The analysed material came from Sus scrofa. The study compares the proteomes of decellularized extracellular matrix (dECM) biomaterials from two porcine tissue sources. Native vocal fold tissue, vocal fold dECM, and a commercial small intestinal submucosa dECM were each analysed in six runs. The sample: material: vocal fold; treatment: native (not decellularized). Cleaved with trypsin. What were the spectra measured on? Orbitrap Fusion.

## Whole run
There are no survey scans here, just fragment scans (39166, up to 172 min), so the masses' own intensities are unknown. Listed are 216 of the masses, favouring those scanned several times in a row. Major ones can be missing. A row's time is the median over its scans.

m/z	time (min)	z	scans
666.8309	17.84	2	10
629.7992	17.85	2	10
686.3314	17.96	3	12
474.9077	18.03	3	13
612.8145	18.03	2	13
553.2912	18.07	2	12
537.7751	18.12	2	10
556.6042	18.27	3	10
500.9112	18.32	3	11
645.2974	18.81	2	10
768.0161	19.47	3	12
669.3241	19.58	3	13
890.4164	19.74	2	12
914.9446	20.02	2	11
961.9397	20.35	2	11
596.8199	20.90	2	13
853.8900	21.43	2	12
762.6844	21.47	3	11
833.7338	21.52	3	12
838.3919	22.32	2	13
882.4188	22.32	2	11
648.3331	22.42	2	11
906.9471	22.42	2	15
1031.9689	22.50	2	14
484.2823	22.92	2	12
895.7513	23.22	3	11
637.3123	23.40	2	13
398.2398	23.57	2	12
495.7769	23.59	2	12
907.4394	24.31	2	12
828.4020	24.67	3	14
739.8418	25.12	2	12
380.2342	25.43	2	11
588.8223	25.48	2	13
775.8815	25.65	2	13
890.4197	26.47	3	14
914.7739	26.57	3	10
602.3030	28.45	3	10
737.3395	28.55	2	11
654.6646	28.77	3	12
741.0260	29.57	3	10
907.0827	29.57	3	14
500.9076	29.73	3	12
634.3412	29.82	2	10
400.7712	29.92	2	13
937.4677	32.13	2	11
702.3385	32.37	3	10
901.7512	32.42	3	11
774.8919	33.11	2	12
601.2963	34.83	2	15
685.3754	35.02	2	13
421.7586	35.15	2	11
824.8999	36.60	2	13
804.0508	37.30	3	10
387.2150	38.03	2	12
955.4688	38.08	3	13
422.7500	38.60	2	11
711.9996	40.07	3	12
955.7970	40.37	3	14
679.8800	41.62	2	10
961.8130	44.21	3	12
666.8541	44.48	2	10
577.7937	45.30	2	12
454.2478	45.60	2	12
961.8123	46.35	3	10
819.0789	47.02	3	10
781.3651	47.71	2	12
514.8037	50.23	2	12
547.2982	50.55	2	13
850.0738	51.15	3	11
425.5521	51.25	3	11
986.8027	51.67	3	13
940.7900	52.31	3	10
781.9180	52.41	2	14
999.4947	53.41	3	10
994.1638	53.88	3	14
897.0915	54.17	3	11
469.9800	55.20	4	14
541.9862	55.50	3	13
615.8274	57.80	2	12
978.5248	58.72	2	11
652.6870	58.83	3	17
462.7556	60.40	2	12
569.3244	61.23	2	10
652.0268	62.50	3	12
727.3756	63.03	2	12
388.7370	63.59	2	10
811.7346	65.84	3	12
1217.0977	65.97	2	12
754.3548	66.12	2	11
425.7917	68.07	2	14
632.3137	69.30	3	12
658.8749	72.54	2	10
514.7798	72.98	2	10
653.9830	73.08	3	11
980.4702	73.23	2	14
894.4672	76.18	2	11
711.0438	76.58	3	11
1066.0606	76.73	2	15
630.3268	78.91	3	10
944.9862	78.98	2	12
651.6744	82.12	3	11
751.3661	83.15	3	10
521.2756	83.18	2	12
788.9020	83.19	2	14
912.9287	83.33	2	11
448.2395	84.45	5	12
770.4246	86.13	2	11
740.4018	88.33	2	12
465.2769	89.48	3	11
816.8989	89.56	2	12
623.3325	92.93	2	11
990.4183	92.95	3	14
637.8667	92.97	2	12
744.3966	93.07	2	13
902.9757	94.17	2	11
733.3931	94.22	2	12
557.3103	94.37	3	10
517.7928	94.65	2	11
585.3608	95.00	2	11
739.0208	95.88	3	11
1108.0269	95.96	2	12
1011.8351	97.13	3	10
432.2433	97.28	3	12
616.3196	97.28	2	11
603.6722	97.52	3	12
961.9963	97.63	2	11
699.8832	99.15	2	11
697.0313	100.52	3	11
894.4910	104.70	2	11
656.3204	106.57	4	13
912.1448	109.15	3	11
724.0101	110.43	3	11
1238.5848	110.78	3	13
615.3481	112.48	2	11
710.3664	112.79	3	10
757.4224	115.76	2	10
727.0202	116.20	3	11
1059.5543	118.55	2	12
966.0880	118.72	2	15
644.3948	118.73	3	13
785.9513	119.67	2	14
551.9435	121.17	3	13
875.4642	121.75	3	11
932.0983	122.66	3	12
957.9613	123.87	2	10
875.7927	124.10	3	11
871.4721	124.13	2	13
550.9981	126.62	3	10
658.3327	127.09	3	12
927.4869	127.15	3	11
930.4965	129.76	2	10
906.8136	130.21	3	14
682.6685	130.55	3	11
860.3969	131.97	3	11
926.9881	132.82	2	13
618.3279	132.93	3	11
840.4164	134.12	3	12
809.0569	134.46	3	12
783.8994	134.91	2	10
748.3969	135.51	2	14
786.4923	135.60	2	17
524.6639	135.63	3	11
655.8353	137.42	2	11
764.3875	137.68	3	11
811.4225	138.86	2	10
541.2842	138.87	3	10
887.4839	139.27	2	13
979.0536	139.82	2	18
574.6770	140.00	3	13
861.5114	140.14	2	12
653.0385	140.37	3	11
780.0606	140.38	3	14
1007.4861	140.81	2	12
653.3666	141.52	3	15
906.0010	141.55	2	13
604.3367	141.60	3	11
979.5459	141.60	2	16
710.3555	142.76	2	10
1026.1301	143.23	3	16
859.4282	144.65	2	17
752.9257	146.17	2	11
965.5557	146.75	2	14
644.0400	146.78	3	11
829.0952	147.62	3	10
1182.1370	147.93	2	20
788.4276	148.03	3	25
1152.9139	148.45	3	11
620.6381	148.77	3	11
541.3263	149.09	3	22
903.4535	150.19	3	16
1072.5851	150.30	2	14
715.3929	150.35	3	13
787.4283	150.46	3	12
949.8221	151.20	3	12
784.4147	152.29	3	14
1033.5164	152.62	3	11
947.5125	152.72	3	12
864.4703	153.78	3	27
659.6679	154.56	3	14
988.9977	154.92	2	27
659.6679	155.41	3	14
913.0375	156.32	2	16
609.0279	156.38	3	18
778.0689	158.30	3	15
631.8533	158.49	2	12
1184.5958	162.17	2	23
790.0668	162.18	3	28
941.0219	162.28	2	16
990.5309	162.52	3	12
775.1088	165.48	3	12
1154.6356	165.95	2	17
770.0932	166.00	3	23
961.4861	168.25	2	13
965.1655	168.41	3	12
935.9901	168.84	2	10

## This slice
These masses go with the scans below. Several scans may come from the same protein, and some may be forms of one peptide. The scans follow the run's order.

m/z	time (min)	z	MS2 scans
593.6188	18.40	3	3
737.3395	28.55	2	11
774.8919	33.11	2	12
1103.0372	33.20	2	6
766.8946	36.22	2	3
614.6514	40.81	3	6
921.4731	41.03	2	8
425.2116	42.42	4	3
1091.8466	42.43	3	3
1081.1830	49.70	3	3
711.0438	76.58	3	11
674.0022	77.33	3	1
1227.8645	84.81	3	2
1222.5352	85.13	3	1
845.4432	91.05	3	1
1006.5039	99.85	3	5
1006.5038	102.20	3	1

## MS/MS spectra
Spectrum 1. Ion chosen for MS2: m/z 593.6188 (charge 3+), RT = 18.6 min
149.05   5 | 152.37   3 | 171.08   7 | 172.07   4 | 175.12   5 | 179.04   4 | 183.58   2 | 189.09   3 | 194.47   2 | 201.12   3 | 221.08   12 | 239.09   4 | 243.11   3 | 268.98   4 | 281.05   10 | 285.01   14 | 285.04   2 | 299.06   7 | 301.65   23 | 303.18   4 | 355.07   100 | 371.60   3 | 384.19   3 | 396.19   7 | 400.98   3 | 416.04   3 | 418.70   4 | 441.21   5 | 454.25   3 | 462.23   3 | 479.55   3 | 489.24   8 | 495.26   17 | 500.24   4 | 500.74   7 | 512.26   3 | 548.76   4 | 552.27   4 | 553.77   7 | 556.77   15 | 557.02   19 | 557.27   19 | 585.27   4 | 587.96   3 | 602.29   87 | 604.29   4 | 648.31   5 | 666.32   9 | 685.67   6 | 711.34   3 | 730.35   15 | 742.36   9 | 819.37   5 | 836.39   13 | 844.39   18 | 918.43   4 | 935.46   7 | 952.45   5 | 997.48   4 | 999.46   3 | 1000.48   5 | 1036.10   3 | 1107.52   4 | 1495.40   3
Peak labels:
y6: 602.29
y6++: 301.65
y12++: 557.27
y9: 844.39
b6: 495.26
y8: 730.35
b10: 836.39
b8: 666.32
y5: 489.24
y11++: 500.74
b11: 935.46
b5: 396.19
int. P[Oxidation]G: 171.08
int. P[Oxidation]GVNG: 441.21
b8-H2O: 648.31
y1: 175.12
b10-NH3: 819.37
y11: 1000.48
b7: 552.27
y3: 303.18
b11-NH3: 918.43
y12-NH3++: 548.76
int. GN: 172.07
int. NGA: 243.11
int. VGNP[Oxidation]: 384.19
Best match: GPP[Oxidation]GAVGNP[Oxidation]GVNGAP[Oxidation]GEAGR
Assignment confidence: 40%
Other possibilities: GP[Oxidation]PGAVGNP[Oxidation]GVNGAP[Oxidation]GEAGR (30%); anything else (30%)

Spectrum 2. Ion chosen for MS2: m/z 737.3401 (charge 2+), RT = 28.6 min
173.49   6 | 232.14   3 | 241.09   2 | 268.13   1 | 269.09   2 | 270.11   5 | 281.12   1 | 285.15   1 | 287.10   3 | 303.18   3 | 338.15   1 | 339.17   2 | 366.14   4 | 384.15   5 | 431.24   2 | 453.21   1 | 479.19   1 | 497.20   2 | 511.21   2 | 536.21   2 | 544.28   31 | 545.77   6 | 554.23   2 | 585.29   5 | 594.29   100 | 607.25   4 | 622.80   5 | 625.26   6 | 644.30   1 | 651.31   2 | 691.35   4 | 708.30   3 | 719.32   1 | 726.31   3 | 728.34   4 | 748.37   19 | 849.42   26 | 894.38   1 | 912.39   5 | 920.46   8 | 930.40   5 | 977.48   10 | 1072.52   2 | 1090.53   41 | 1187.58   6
Peak labels:
y13++: 594.29
y12: 1090.53
y6: 544.28
y9: 849.42
y8: 748.37
y11: 977.48
y10: 920.46
b8: 625.26
y13: 1187.58
y12++: 545.77
y14++: 622.80
y13-H2O++: 585.29
b11-H2O: 912.39
b5: 384.15
b11: 930.40
y7: 691.35
parent-H2O++: 728.34
b8-H2O: 607.25
b5-H2O: 366.14
y2: 232.14
b4: 287.10
y3: 303.18
b9-H2O: 708.30
b9: 726.31
b4-H2O: 269.09
y12-H2O: 1072.52
b6: 497.20
b7-H2O: 536.21
y15++: 651.31
int. PP[Oxidation]GA: 339.17
y5: 431.24
int. GPP[Oxidation]: 268.13
b6-H2O: 479.19
Best match: GDGGPP[Oxidation]GATGFP[Oxidation]GAAGR
Assignment confidence: 90%

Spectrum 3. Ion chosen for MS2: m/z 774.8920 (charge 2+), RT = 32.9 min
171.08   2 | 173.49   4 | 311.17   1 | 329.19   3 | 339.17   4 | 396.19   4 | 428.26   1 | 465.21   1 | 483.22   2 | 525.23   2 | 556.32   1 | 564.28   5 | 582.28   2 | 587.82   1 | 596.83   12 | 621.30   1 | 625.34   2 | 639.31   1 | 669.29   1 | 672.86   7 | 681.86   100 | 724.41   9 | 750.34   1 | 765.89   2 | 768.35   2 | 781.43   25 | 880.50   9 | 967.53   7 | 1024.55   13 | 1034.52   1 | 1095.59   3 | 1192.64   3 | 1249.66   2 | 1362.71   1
Peak labels:
y16++: 681.86
y9: 781.43
y12: 1024.55
y14++: 596.83
y8: 724.41
y10: 880.50
y16-H2O++: 672.86
y11: 967.53
int. P[Oxidation]GPA: 339.17
int. P[Oxidation]GPAG: 396.19
y3: 329.19
y14: 1192.64
y13: 1095.59
y15: 1249.66
b9: 768.35
b6: 525.23
y15++: 625.34
parent-H2O++: 765.89
int. P[Oxidation]GPAGS: 483.22
int. P[Oxidation]G: 171.08
y16: 1362.71
y6: 556.32
b9-H2O: 750.34
b8: 669.29
y14-H2O++: 587.82
y4: 428.26
Best match: GEP[Oxidation]GPAGSVGPAGAVGPR
Assignment confidence: 90%

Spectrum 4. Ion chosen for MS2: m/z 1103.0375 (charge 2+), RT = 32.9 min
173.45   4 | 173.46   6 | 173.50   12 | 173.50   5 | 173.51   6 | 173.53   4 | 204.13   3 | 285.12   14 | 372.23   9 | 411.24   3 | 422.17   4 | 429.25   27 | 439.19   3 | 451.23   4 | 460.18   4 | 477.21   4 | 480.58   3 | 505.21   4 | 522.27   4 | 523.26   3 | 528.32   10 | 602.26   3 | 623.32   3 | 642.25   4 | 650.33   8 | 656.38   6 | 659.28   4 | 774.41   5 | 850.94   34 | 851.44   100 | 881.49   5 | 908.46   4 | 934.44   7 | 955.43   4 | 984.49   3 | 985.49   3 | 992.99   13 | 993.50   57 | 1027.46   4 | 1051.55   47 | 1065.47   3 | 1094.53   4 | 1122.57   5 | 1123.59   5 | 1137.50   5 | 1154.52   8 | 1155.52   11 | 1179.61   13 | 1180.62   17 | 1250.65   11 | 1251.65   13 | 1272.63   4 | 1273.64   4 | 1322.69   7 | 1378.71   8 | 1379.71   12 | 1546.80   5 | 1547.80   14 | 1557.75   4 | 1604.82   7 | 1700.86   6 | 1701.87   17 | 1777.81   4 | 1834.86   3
Peak labels:
y12: 1051.55
y21++: 850.94
y5: 429.25
y14 iso1: 1180.62
int. P[Oxidation]GN: 285.12
y15 iso1: 1251.65
y14: 1179.61
y24++: 992.99
y17 iso1: 1379.71
b14 iso1: 1155.52
y15: 1250.65
y6: 528.32
y4: 372.23
b14: 1154.52
y17: 1378.71
y21: 1700.86
y8: 656.38
y19: 1546.80
b14-NH3: 1137.50
y10: 881.49
b7: 659.28
b5: 505.21
a5: 477.21
int. PGPAGA: 451.23
parent-NH3++: 1094.53
b7-NH3: 642.25
b11: 955.43
y2: 204.13
b13-H2O: 1065.47
y24-NH3++: 984.49
int. P[Oxidation]GNPG: 439.19
b6: 602.26
Best match: GYP[Oxidation]GNPGPAGAAGAP[Oxidation]GPQGAVGPAGK
Assignment confidence: 70%
Other possibilities: anything else (30%)

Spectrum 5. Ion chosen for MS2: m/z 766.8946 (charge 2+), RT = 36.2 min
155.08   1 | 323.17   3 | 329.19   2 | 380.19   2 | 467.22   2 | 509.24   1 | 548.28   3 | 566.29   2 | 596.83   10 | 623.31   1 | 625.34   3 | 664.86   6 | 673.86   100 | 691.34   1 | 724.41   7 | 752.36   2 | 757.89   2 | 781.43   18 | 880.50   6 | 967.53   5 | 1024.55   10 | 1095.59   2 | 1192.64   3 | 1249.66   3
Compared with scan 3, this peptide measures about 15.99 Da lighter. The peaks in common include scan 3's y10, y11, y12, y13, y14, y14++, y15 and y15++. Moved by the same mass, divided by the ion's charge: scan 3's b6 to 509.24, b9 to 752.36, y16++ to 673.86.
Peak labels:
y16++: 673.86
y9: 781.43
y12: 1024.55
y14++: 596.83
y8: 724.41
y10: 880.50
y16-H2O++: 664.86
y11: 967.53
y15++: 625.34
int. PGPA: 323.17
y14: 1192.64
y15: 1249.66
int. PGPAG: 380.19
y3: 329.19
y13: 1095.59
b9: 752.36
parent-H2O++: 757.89
int. PGPAGS: 467.22
b6: 509.24
int. PG: 155.08
Best match: GEPGPAGSVGPAGAVGPR
Assignment confidence: 99%

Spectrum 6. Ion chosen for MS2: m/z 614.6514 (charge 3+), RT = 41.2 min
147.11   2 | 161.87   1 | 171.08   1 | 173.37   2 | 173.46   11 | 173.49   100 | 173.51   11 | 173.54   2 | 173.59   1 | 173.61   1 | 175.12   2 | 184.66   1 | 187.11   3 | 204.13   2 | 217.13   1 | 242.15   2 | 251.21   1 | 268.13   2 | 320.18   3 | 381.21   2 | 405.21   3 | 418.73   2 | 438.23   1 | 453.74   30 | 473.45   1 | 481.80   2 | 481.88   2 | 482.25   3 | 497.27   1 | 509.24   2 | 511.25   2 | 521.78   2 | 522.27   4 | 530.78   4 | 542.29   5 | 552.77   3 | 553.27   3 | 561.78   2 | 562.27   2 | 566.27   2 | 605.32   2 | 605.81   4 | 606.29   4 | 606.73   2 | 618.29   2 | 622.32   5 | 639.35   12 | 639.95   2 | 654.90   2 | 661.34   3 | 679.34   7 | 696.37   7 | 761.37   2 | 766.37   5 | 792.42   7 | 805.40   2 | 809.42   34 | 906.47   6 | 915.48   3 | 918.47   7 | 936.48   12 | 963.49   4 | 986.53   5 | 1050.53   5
Peak labels:
y9: 809.42
y10++: 453.74
b11: 936.48
y7: 639.35
b9: 792.42
b8: 679.34
b11-H2O: 918.47
y8: 696.37
y10: 906.47
y12: 1050.53
y6: 542.29
b7: 622.32
y11: 963.49
b8-H2O: 661.34
y11++: 482.25
y9++: 405.21
y7++: 320.18
y2-NH3: 187.11
b4: 381.21
int. GPP[Oxidation]: 268.13
y2: 204.13
y1: 147.11
b5: 438.23
int. P[Oxidation]G: 171.08
Best match: IGPP[Oxidation]GPSGISGPP[Oxidation]GPP[Oxidation]GPAGK
Assignment confidence: 65%
Other possibilities: anything else (35%)

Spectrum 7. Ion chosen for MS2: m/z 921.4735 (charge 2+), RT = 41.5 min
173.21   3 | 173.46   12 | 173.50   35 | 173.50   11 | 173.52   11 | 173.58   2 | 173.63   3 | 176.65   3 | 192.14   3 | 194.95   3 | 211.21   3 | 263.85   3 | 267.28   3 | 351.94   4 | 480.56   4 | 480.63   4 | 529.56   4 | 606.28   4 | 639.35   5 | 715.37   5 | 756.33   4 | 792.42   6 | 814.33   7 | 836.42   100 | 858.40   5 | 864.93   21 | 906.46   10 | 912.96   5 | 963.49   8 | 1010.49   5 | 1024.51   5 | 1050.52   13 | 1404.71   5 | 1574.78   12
Peak labels:
y19++: 836.42
y20++: 864.93
y12: 1050.52
y18: 1574.78
y10: 906.46
y11: 963.49
b9: 792.42
parent-NH3++: 912.96
y7: 639.35
y16: 1404.71
Best match: IGPP[Oxidation]GPSGISGPP[Oxidation]GPP[Oxidation]GPAGK
Assignment confidence: 30%
Other possibilities: anything else (70%)

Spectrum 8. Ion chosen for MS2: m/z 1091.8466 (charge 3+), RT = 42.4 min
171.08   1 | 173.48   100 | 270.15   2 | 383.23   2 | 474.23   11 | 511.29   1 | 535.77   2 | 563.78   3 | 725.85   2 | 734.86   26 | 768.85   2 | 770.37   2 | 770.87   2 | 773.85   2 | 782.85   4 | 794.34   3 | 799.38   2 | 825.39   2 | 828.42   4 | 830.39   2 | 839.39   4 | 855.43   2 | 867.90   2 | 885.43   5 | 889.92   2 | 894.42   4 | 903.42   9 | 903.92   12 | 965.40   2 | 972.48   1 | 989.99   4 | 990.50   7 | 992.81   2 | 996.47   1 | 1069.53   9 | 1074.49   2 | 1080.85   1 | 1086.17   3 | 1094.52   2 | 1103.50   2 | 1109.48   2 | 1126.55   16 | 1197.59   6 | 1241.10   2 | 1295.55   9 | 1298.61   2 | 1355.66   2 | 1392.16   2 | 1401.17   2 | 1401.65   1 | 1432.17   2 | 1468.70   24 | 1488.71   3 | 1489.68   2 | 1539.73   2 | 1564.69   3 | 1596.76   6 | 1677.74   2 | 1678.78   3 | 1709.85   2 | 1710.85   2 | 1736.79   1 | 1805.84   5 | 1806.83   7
Peak labels:
y16++: 734.86
y16: 1468.70
y12: 1126.55
b20++ iso1: 903.92
y4: 474.23
y11: 1069.53
b20++: 903.42
b14: 1295.55
y22++ iso1: 990.50
b20 iso1: 1806.83
y13: 1197.59
y18: 1596.76
b20: 1805.84
y9: 885.43
y22++: 989.99
b20-H2O++: 894.42
b18++: 839.39
y8: 828.42
b17++: 782.85
b17: 1564.69
y12++: 563.78
parent-NH3+++: 1086.17
int. P[Oxidation]GV: 270.15
b19++: 867.90
y16-H2O++: 725.85
y17++ iso1: 770.87
y19 iso1: 1710.85
b12: 1109.48
y15: 1355.66
b24++: 1074.49
y19++: 855.43
y17++: 770.37
b18-H2O++: 830.39
int. P[Oxidation]GVL: 383.23
y19: 1709.85
b32-NH3++: 1392.16
b17-H2O++: 773.85
y14: 1298.61
y17: 1539.73
b2: 171.08
y10: 972.48
int. P[Oxidation]GVLGA: 511.29
Best match: GP[Oxidation]SGP[Oxidation]P[Oxidation]GPDGNKGEP[Oxidation]GVLGAP[Oxidation]GTAGPSGPSGLP[Oxidation]GER
Assignment confidence: 20%
Other possibilities: GP[Oxidation]SGPP[Oxidation]GP[Oxidation]DGNKGEP[Oxidation]GVLGAP[Oxidation]GTAGPSGPSGLP[Oxidation]GER (20%); anything else (60%)

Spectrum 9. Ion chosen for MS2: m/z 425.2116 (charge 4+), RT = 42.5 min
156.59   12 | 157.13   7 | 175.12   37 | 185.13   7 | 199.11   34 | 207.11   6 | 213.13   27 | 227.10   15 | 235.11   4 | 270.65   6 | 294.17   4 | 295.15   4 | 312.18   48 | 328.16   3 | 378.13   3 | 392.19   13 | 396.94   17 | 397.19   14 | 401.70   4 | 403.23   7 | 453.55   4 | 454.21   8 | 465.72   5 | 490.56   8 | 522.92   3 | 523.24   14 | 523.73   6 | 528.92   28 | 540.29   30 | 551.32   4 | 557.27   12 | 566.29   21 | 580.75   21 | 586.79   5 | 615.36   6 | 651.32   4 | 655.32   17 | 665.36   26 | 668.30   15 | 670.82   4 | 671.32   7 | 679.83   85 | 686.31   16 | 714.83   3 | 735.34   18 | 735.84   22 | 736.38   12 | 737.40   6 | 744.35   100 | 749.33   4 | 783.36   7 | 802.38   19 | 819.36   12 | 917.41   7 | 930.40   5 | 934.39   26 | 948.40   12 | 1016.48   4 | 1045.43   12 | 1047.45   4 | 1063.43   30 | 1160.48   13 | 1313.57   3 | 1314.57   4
Peak labels:
y12++: 744.35
y11++: 679.83
y2: 312.18
y1: 175.12
int. PE-CO: 199.11
y4: 540.29
y13+++: 528.92
y3++: 213.13
y12-H2O++ iso1: 735.84
y6: 802.38
y12-H2O++: 735.34
y13++++: 396.94
y5: 655.32
int. PE: 227.10
y13++++ iso1: 397.19
y2++: 156.59
y7: 917.41
y11-NH3++: 671.32
y4++: 270.65
y9++: 586.79
y6++: 401.70
y11+++: 453.55
y2-NH3: 295.15
y11-H2O++: 670.82
y8: 1016.48
y2-H2O: 294.17
y10++: 651.32
y5++: 328.16
int. DFD: 378.13
Best match: IPEGERVDFDDIHR
Assignment confidence: 99%

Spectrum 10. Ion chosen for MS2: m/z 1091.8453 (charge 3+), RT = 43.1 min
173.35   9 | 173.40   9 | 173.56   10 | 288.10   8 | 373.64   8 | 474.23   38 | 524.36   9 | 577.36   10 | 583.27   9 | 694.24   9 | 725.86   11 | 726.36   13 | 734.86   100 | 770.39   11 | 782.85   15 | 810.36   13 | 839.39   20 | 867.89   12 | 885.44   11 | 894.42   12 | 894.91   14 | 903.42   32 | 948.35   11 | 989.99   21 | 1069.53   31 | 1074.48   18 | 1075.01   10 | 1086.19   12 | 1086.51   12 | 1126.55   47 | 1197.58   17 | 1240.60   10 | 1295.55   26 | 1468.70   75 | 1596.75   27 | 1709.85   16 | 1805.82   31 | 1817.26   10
Peak labels:
y16++: 734.86
y16: 1468.70
y12: 1126.55
y4: 474.23
b20++: 903.42
b20: 1805.82
y11: 1069.53
y18: 1596.75
b14: 1295.55
y22++: 989.99
b18++: 839.39
b24++: 1074.48
y13: 1197.58
y19: 1709.85
b17++: 782.85
b20-NH3++: 894.91
y16-NH3++: 726.36
b20-H2O++: 894.42
b19++: 867.89
y16-H2O++: 725.86
y9: 885.44
y17++: 770.39
Best match: GPSGP[Oxidation]P[Oxidation]GP[Oxidation]DGNKGEP[Oxidation]GVLGAP[Oxidation]GTAGPSGPSGLP[Oxidation]GER
Assignment confidence: 10%
Other possibilities: GP[Oxidation]SGP[Oxidation]P[Oxidation]GPDGNKGEP[Oxidation]GVLGAP[Oxidation]GTAGPSGPSGLP[Oxidation]GER (10%); GP[Oxidation]SGPP[Oxidation]GP[Oxidation]DGNKGEP[Oxidation]GVLGAP[Oxidation]GTAGPSGPSGLP[Oxidation]GER (10%); anything else (70%)

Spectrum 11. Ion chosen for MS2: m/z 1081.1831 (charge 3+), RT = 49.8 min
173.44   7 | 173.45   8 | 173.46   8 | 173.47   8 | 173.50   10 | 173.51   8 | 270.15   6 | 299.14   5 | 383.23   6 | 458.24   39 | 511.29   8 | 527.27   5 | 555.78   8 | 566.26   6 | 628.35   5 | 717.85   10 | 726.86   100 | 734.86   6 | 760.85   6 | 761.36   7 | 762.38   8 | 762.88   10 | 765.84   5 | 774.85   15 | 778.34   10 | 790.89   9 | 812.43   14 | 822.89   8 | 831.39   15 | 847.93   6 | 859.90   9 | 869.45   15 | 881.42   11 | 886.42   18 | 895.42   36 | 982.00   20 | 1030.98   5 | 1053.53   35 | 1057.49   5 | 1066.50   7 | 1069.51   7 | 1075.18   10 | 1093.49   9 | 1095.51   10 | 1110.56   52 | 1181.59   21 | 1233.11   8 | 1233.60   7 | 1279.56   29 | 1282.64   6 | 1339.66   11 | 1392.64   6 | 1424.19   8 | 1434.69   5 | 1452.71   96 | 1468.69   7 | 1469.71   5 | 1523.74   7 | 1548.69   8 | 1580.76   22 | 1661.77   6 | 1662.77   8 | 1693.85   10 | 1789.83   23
Peak labels:
y16++: 726.86
y16: 1452.71
y12: 1110.56
y4: 458.24
b20++: 895.42
y11: 1053.53
b14: 1279.56
b20: 1789.83
y18: 1580.76
y13: 1181.59
y22++: 982.00
b20-H2O++: 886.42
b17++: 774.85
b18++: 831.39
y9: 869.45
y8: 812.43
y15: 1339.66
y16-H2O++: 717.85
parent-H2O+++: 1075.18
y17++ iso1: 762.88
y19: 1693.85
y18++: 790.89
b19++: 859.90
b12: 1093.49
y12++: 555.78
int. P[Oxidation]GVLGA: 511.29
b17: 1548.69
b18-NH3++: 822.89
y17++: 762.38
b18 iso1: 1662.77
b24++: 1066.50
y17: 1523.74
b18: 1661.77
b7: 566.26
b32++: 1392.64
int. P[Oxidation]GVL: 383.23
int. P[Oxidation]GV: 270.15
y14: 1282.64
b23++: 1030.98
b34++: 1469.71
y6: 628.35
b4: 299.14
y11++: 527.27
b24-H2O++: 1057.49
y16-H2O: 1434.69
b17-H2O++: 765.84
Best match: GPSGPP[Oxidation]GP[Oxidation]DGNKGEP[Oxidation]GVLGAP[Oxidation]GTAGPSGPSGLPGER
Assignment confidence: 60%
Other possibilities: GPSGP[Oxidation]P[Oxidation]GPDGNKGEP[Oxidation]GVLGAP[Oxidation]GTAGPSGPSGLPGER (5%); anything else (35%)

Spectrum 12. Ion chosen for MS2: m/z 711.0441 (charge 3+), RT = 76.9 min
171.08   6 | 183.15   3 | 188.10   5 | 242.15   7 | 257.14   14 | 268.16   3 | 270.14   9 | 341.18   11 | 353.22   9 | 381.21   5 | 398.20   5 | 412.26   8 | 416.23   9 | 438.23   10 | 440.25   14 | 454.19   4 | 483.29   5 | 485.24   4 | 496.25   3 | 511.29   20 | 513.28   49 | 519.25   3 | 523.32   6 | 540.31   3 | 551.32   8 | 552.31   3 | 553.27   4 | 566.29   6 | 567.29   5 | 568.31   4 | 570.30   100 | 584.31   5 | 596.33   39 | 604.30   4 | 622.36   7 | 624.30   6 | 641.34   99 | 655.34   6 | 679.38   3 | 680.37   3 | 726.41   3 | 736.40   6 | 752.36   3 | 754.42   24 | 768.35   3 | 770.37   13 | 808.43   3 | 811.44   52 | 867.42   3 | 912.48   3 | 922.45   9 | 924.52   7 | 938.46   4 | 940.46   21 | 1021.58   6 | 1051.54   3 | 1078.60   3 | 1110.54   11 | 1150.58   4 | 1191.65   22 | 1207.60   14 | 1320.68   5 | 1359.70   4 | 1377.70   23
Peak labels:
y6: 570.30
y7: 641.34
y5: 513.28
y13++: 596.33
b9: 754.42
b16: 1377.70
y13: 1191.65
b6: 511.29
b5: 440.25
b14: 1207.60
y5++: 257.14
b13: 1110.54
b4: 341.18
int. P[Oxidation]GPLG: 438.23
y4: 416.23
int. P[Oxidation]GV: 270.14
a5: 412.26
int. P[Oxidation]GPLGI: 551.32
y10: 924.52
int. GIA: 242.15
b9-H2O: 736.40
int. P[Oxidation]G: 171.08
y7-NH3: 624.30
y11: 1021.58
b8: 655.34
a6: 483.29
b15: 1320.68
int. P[Oxidation]GPL: 381.21
int. P[Oxidation]GVAG: 398.20
b16-H2O: 1359.70
b7: 568.31
y6-NH3: 553.27
int. P[Oxidation]GVAGS: 485.24
y12: 1078.60
y5-NH3: 496.25
a7: 540.31
a9: 726.41
int. GPL: 268.16
Best match: GLP[Oxidation]GVAGSVGEP[Oxidation]GPLGIAGPP[Oxidation]GAR
Assignment confidence: 65%
Other possibilities: anything else (35%)

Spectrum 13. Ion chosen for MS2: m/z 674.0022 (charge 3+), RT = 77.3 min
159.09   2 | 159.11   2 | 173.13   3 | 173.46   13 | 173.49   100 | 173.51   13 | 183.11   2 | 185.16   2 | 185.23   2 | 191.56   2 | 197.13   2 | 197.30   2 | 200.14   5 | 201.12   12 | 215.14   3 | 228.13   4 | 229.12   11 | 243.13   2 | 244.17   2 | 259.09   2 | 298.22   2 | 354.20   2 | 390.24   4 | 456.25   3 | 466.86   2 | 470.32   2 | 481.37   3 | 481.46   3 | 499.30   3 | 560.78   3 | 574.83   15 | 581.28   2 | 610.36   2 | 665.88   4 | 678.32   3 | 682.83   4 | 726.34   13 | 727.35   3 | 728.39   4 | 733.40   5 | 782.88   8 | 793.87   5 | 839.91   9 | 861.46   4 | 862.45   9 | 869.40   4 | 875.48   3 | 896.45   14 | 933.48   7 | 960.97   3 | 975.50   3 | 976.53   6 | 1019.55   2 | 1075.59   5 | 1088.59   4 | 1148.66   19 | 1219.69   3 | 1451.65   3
Peak labels:
y16++: 896.45
y13++: 726.34
a2: 201.12
b2: 229.12
y15++: 839.91
y14++: 782.88
y4: 390.24
y8: 861.46
y12++: 682.83
y10: 1088.59
y17++: 960.97
y13: 1451.65
b4: 456.25
Best match: VELNISC[Carboxymethyl]DNLLDKDVGSK
Assignment confidence: 99%

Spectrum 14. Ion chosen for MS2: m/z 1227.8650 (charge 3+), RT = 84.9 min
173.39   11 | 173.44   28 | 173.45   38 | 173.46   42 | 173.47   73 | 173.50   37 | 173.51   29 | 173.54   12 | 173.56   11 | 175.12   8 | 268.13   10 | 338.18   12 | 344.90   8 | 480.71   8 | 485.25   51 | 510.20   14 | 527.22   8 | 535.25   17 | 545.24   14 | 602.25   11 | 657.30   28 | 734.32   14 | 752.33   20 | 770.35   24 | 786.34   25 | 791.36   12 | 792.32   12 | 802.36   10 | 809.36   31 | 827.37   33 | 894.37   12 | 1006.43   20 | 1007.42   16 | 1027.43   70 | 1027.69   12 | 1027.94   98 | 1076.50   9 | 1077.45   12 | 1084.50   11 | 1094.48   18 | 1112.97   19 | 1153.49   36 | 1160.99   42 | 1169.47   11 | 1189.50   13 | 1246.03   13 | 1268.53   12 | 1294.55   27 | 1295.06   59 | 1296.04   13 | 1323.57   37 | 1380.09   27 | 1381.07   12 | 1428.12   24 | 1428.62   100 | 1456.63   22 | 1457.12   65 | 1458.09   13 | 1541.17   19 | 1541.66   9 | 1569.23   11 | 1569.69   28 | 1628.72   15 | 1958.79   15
Peak labels:
y19++ iso1: 1027.94
y19++: 1027.43
y29++ iso1: 1457.12
y25++ iso1: 1295.06
y3: 485.25
y22++: 1160.99
y9: 1153.49
b10: 827.37
b10-H2O: 809.36
y5: 657.30
y25++: 1294.55
y6: 786.34
y28++: 1428.12
b9: 770.35
y29++: 1456.63
b9-H2O: 752.33
y8: 1006.43
b13: 1094.48
int. PP[Oxidation]GPP[Oxidation]G: 535.25
b19: 1628.72
b6: 545.24
y23++: 1189.50
y24++: 1246.03
b13-NH3: 1077.45
y10: 1268.53
y2: 338.18
b7: 602.25
int. GPP[Oxidation]: 268.13
y1: 175.12
b6-H2O: 527.22
Best match: GSQGSQGPAGPP[Oxidation]GPP[Oxidation]GP[Oxidation]PGP[Oxidation]PGPSGGGYDFGYEGDFYR
Assignment confidence: 10%
Other possibilities: GSQGSQGPAGP[Oxidation]PGPP[Oxidation]GPP[Oxidation]GP[Oxidation]PGPSGGGYDFGYEGDFYR (10%); GSQGSQGPAGP[Oxidation]PGPP[Oxidation]GP[Oxidation]PGPP[Oxidation]GPSGGGYDFGYEGDFYR (10%); anything else (70%)

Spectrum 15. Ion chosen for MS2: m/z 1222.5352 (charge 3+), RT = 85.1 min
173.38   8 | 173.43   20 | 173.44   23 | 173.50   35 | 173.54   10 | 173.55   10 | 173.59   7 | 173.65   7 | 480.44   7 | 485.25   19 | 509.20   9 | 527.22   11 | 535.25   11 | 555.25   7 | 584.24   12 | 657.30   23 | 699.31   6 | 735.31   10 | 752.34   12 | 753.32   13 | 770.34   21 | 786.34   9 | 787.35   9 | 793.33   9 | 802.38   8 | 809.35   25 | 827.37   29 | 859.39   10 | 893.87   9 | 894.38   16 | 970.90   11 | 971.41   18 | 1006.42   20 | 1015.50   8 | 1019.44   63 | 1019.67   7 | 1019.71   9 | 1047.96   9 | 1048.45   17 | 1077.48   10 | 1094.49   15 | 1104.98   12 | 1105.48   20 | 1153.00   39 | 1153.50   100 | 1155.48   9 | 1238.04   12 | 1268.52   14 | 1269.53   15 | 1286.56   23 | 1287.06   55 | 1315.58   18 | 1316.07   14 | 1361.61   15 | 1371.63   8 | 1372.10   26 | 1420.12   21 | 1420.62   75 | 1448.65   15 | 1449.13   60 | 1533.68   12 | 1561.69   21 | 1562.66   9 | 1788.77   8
Peak labels:
y9: 1153.50
y19++: 1019.44
y25++ iso1: 1287.06
y22++: 1153.00
b10: 827.37
b10-H2O: 809.35
y25++: 1286.56
y5: 657.30
b9: 770.34
y28++: 1420.12
y8: 1006.42
y3: 485.25
y20++ iso1: 1048.45
y16++ iso1: 894.38
y29++: 1448.65
b16: 1361.61
b13: 1094.49
y10: 1268.52
b9-NH3: 753.32
b9-H2O: 752.34
b7-H2O: 584.24
y24++: 1238.04
y18++: 970.90
int. PP[Oxidation]GPP[Oxidation]G: 535.25
b6-H2O: 527.22
b13-NH3: 1077.48
y16++: 893.87
y20++: 1047.96
y6: 786.34
b8: 699.31
Best match: GSQGSQGPAGPP[Oxidation]GPP[Oxidation]GPP[Oxidation]GPPGPSGGGYDFGYEGDFYR
Assignment confidence: 35%
Other possibilities: anything else (65%)

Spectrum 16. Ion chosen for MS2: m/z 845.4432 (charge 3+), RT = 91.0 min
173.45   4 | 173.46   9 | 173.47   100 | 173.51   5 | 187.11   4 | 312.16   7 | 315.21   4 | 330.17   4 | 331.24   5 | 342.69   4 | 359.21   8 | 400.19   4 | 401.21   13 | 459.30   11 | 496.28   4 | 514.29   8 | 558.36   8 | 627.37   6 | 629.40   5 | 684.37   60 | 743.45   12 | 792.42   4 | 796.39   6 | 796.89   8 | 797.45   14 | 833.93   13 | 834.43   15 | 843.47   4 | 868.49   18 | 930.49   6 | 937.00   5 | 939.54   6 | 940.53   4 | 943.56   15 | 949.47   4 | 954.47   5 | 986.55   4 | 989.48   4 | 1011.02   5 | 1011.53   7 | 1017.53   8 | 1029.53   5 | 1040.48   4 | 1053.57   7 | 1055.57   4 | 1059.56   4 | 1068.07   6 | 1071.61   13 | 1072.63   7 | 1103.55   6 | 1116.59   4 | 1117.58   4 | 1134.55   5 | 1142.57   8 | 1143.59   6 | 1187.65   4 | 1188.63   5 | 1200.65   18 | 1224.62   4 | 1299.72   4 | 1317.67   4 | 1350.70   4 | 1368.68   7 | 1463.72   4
Peak labels:
y7: 684.37
y9: 868.49
b15++ iso1: 834.43
y8: 797.45
b15++: 833.93
b4: 401.21
b5: 514.29
b10: 1142.57
y11: 1053.57
b12: 1368.68
b3-H2O: 312.16
y10: 939.54
b6: 627.37
y18++: 954.47
y19++: 1011.02
y3: 315.21
b5-H2O: 496.28
b3: 330.17
y7++: 342.69
Best match: DTIALLC[Carboxymethyl]KPEPELNAAIPSANPAK
Assignment confidence: 99%

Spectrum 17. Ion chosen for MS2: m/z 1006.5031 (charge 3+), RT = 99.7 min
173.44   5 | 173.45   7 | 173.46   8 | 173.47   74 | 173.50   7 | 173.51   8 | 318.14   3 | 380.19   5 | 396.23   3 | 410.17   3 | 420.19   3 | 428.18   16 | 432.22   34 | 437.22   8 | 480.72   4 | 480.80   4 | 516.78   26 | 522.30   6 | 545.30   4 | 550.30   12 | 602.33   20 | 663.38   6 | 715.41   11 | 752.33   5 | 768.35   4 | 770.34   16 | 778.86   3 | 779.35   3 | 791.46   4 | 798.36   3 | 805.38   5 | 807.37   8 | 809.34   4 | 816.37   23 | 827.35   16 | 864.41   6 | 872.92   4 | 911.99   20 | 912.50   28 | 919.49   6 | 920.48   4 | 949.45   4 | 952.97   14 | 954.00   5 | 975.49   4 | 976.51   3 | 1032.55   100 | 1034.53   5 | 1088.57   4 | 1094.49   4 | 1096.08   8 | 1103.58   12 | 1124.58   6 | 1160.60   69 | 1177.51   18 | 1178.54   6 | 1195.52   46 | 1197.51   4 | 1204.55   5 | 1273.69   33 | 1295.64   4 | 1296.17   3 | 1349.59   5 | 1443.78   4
Peak labels:
y10: 1032.55
y12: 1160.60
b14: 1195.52
y4: 432.22
y13: 1273.69
y19++ iso1: 912.50
y10++: 516.78
y6: 602.33
y19++: 911.99
b14-H2O: 1177.51
b9: 770.34
b10: 827.35
b5: 428.18
y11: 1103.58
int. PGPQGI: 550.30
y7: 715.41
int. PGPQG: 437.22
y23++: 1096.08
y9: 919.49
y24++: 1124.58
int. PGPQ: 380.19
y20-NH3++: 954.00
b16: 1349.59
b9-H2O: 752.33
b10-H2O: 809.34
y5: 545.30
b13: 1094.49
int. P[Oxidation]GF: 318.14
b5-H2O: 410.17
int. PQGI: 396.23
Best match: GPSGEP[Oxidation]GTAGPP[Oxidation]GTPGPQGILGAP[Oxidation]GFLGLP[Oxidation]GSR
Assignment confidence: 70%
Other possibilities: anything else (30%)

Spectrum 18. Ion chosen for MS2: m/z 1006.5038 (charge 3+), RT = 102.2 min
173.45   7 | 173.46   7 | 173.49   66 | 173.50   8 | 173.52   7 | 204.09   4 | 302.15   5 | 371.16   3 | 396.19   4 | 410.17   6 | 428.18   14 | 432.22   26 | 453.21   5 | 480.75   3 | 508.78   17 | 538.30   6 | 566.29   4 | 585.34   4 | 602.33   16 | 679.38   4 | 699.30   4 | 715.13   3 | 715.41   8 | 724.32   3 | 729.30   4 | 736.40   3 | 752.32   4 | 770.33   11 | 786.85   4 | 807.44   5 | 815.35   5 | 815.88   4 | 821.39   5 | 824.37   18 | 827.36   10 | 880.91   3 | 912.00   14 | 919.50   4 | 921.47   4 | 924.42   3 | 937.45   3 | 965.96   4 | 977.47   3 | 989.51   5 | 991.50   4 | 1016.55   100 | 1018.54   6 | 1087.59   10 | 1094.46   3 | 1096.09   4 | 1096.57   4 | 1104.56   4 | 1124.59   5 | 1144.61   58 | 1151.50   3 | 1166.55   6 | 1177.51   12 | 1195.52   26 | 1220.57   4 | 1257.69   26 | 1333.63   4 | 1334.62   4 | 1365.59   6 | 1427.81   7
Peak labels:
y10: 1016.55
y12: 1144.61
b14: 1195.52
y13: 1257.69
y4: 432.22
y10++: 508.78
y6: 602.33
y19++: 912.00
b5: 428.18
b14-H2O: 1177.51
b9: 770.33
b10: 827.36
y11: 1087.59
y7: 715.41
y15: 1427.81
b16: 1365.59
b5-H2O: 410.17
int. P[Oxidation]GPQG: 453.21
y24++: 1124.59
y3-NH3: 302.15
y9: 919.50
b9-H2O: 752.32
int. P[Oxidation]GPQGI: 566.29
int. PGFLGL: 585.34
b8: 699.30
int. P[Oxidation]GPQ: 396.19
y23++: 1096.09
int. PSGE: 371.16
Best match: GPSGEP[Oxidation]GTAGPP[Oxidation]GTP[Oxidation]GPQGILGAPGFLGLP[Oxidation]GSR
Assignment confidence: 70%
Other possibilities: anything else (30%)

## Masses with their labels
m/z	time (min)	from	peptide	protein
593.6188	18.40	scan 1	GPP[Oxidation]GAVGNP[Oxidation]GVNGAP[Oxidation]GEAGR (only a guess)	COL1A2, if the peptide is right
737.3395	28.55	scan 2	GDGGPP[Oxidation]GATGFP[Oxidation]GAAGR	COL1A2
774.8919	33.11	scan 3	GEP[Oxidation]GPAGSVGPAGAVGPR	COL1A2
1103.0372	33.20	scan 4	GYP[Oxidation]GNPGPAGAAGAP[Oxidation]GPQGAVGPAGK (uncertain)	COL1A2, if the peptide is right
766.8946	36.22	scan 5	GEPGPAGSVGPAGAVGPR	COL1A2
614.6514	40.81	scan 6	IGPP[Oxidation]GPSGISGPP[Oxidation]GPP[Oxidation]GPAGK (uncertain)	COL1A2, if the peptide is right
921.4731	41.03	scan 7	IGPP[Oxidation]GPSGISGPP[Oxidation]GPP[Oxidation]GPAGK (only a guess)	COL1A2, if the peptide is right
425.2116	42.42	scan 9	IPEGERVDFDDIHR	TNNT1
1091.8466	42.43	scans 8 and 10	GP[Oxidation]SGP[Oxidation]P[Oxidation]GPDGNKGEP[Oxidation]GVLGAP[Oxidation]GTAGPSGPSGLP[Oxidation]GER (only a guess)	COL1A2, if the peptide is right
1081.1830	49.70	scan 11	GPSGPP[Oxidation]GP[Oxidation]DGNKGEP[Oxidation]GVLGAP[Oxidation]GTAGPSGPSGLPGER (uncertain)	COL1A2, if the peptide is right
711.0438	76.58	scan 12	GLP[Oxidation]GVAGSVGEP[Oxidation]GPLGIAGPP[Oxidation]GAR (uncertain)	COL1A2, if the peptide is right
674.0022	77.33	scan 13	VELNISC[Carboxymethyl]DNLLDKDVGSK	WWP1
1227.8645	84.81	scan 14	GSQGSQGPAGPP[Oxidation]GPP[Oxidation]GP[Oxidation]PGP[Oxidation]PGPSGGGYDFGYEGDFYR (only a guess)	COL1A2, if the peptide is right
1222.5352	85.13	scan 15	GSQGSQGPAGPP[Oxidation]GPP[Oxidation]GPP[Oxidation]GPPGPSGGGYDFGYEGDFYR (only a guess)	COL1A2, if the peptide is right
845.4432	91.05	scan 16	DTIALLC[Carboxymethyl]KPEPELNAAIPSANPAK	PDCD6IP
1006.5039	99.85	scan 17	GPSGEP[Oxidation]GTAGPP[Oxidation]GTPGPQGILGAP[Oxidation]GFLGLP[Oxidation]GSR (uncertain)	COL1A2, if the peptide is right
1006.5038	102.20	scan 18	GPSGEP[Oxidation]GTAGPP[Oxidation]GTP[Oxidation]GPQGILGAPGFLGLP[Oxidation]GSR (uncertain)	COL1A2, if the peptide is right

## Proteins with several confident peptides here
- Scans 2, 3 and 5: 2 peptides of Collagen type I alpha 2 chain (COL1A2, A0A8W4FM91). These scans cover residues 780-796 and 981-998 of its 1367 residues. Scans 1, 4, 6, 7, 8, 10, 11, 12, 14, 15, 17 and 18 may belong here too.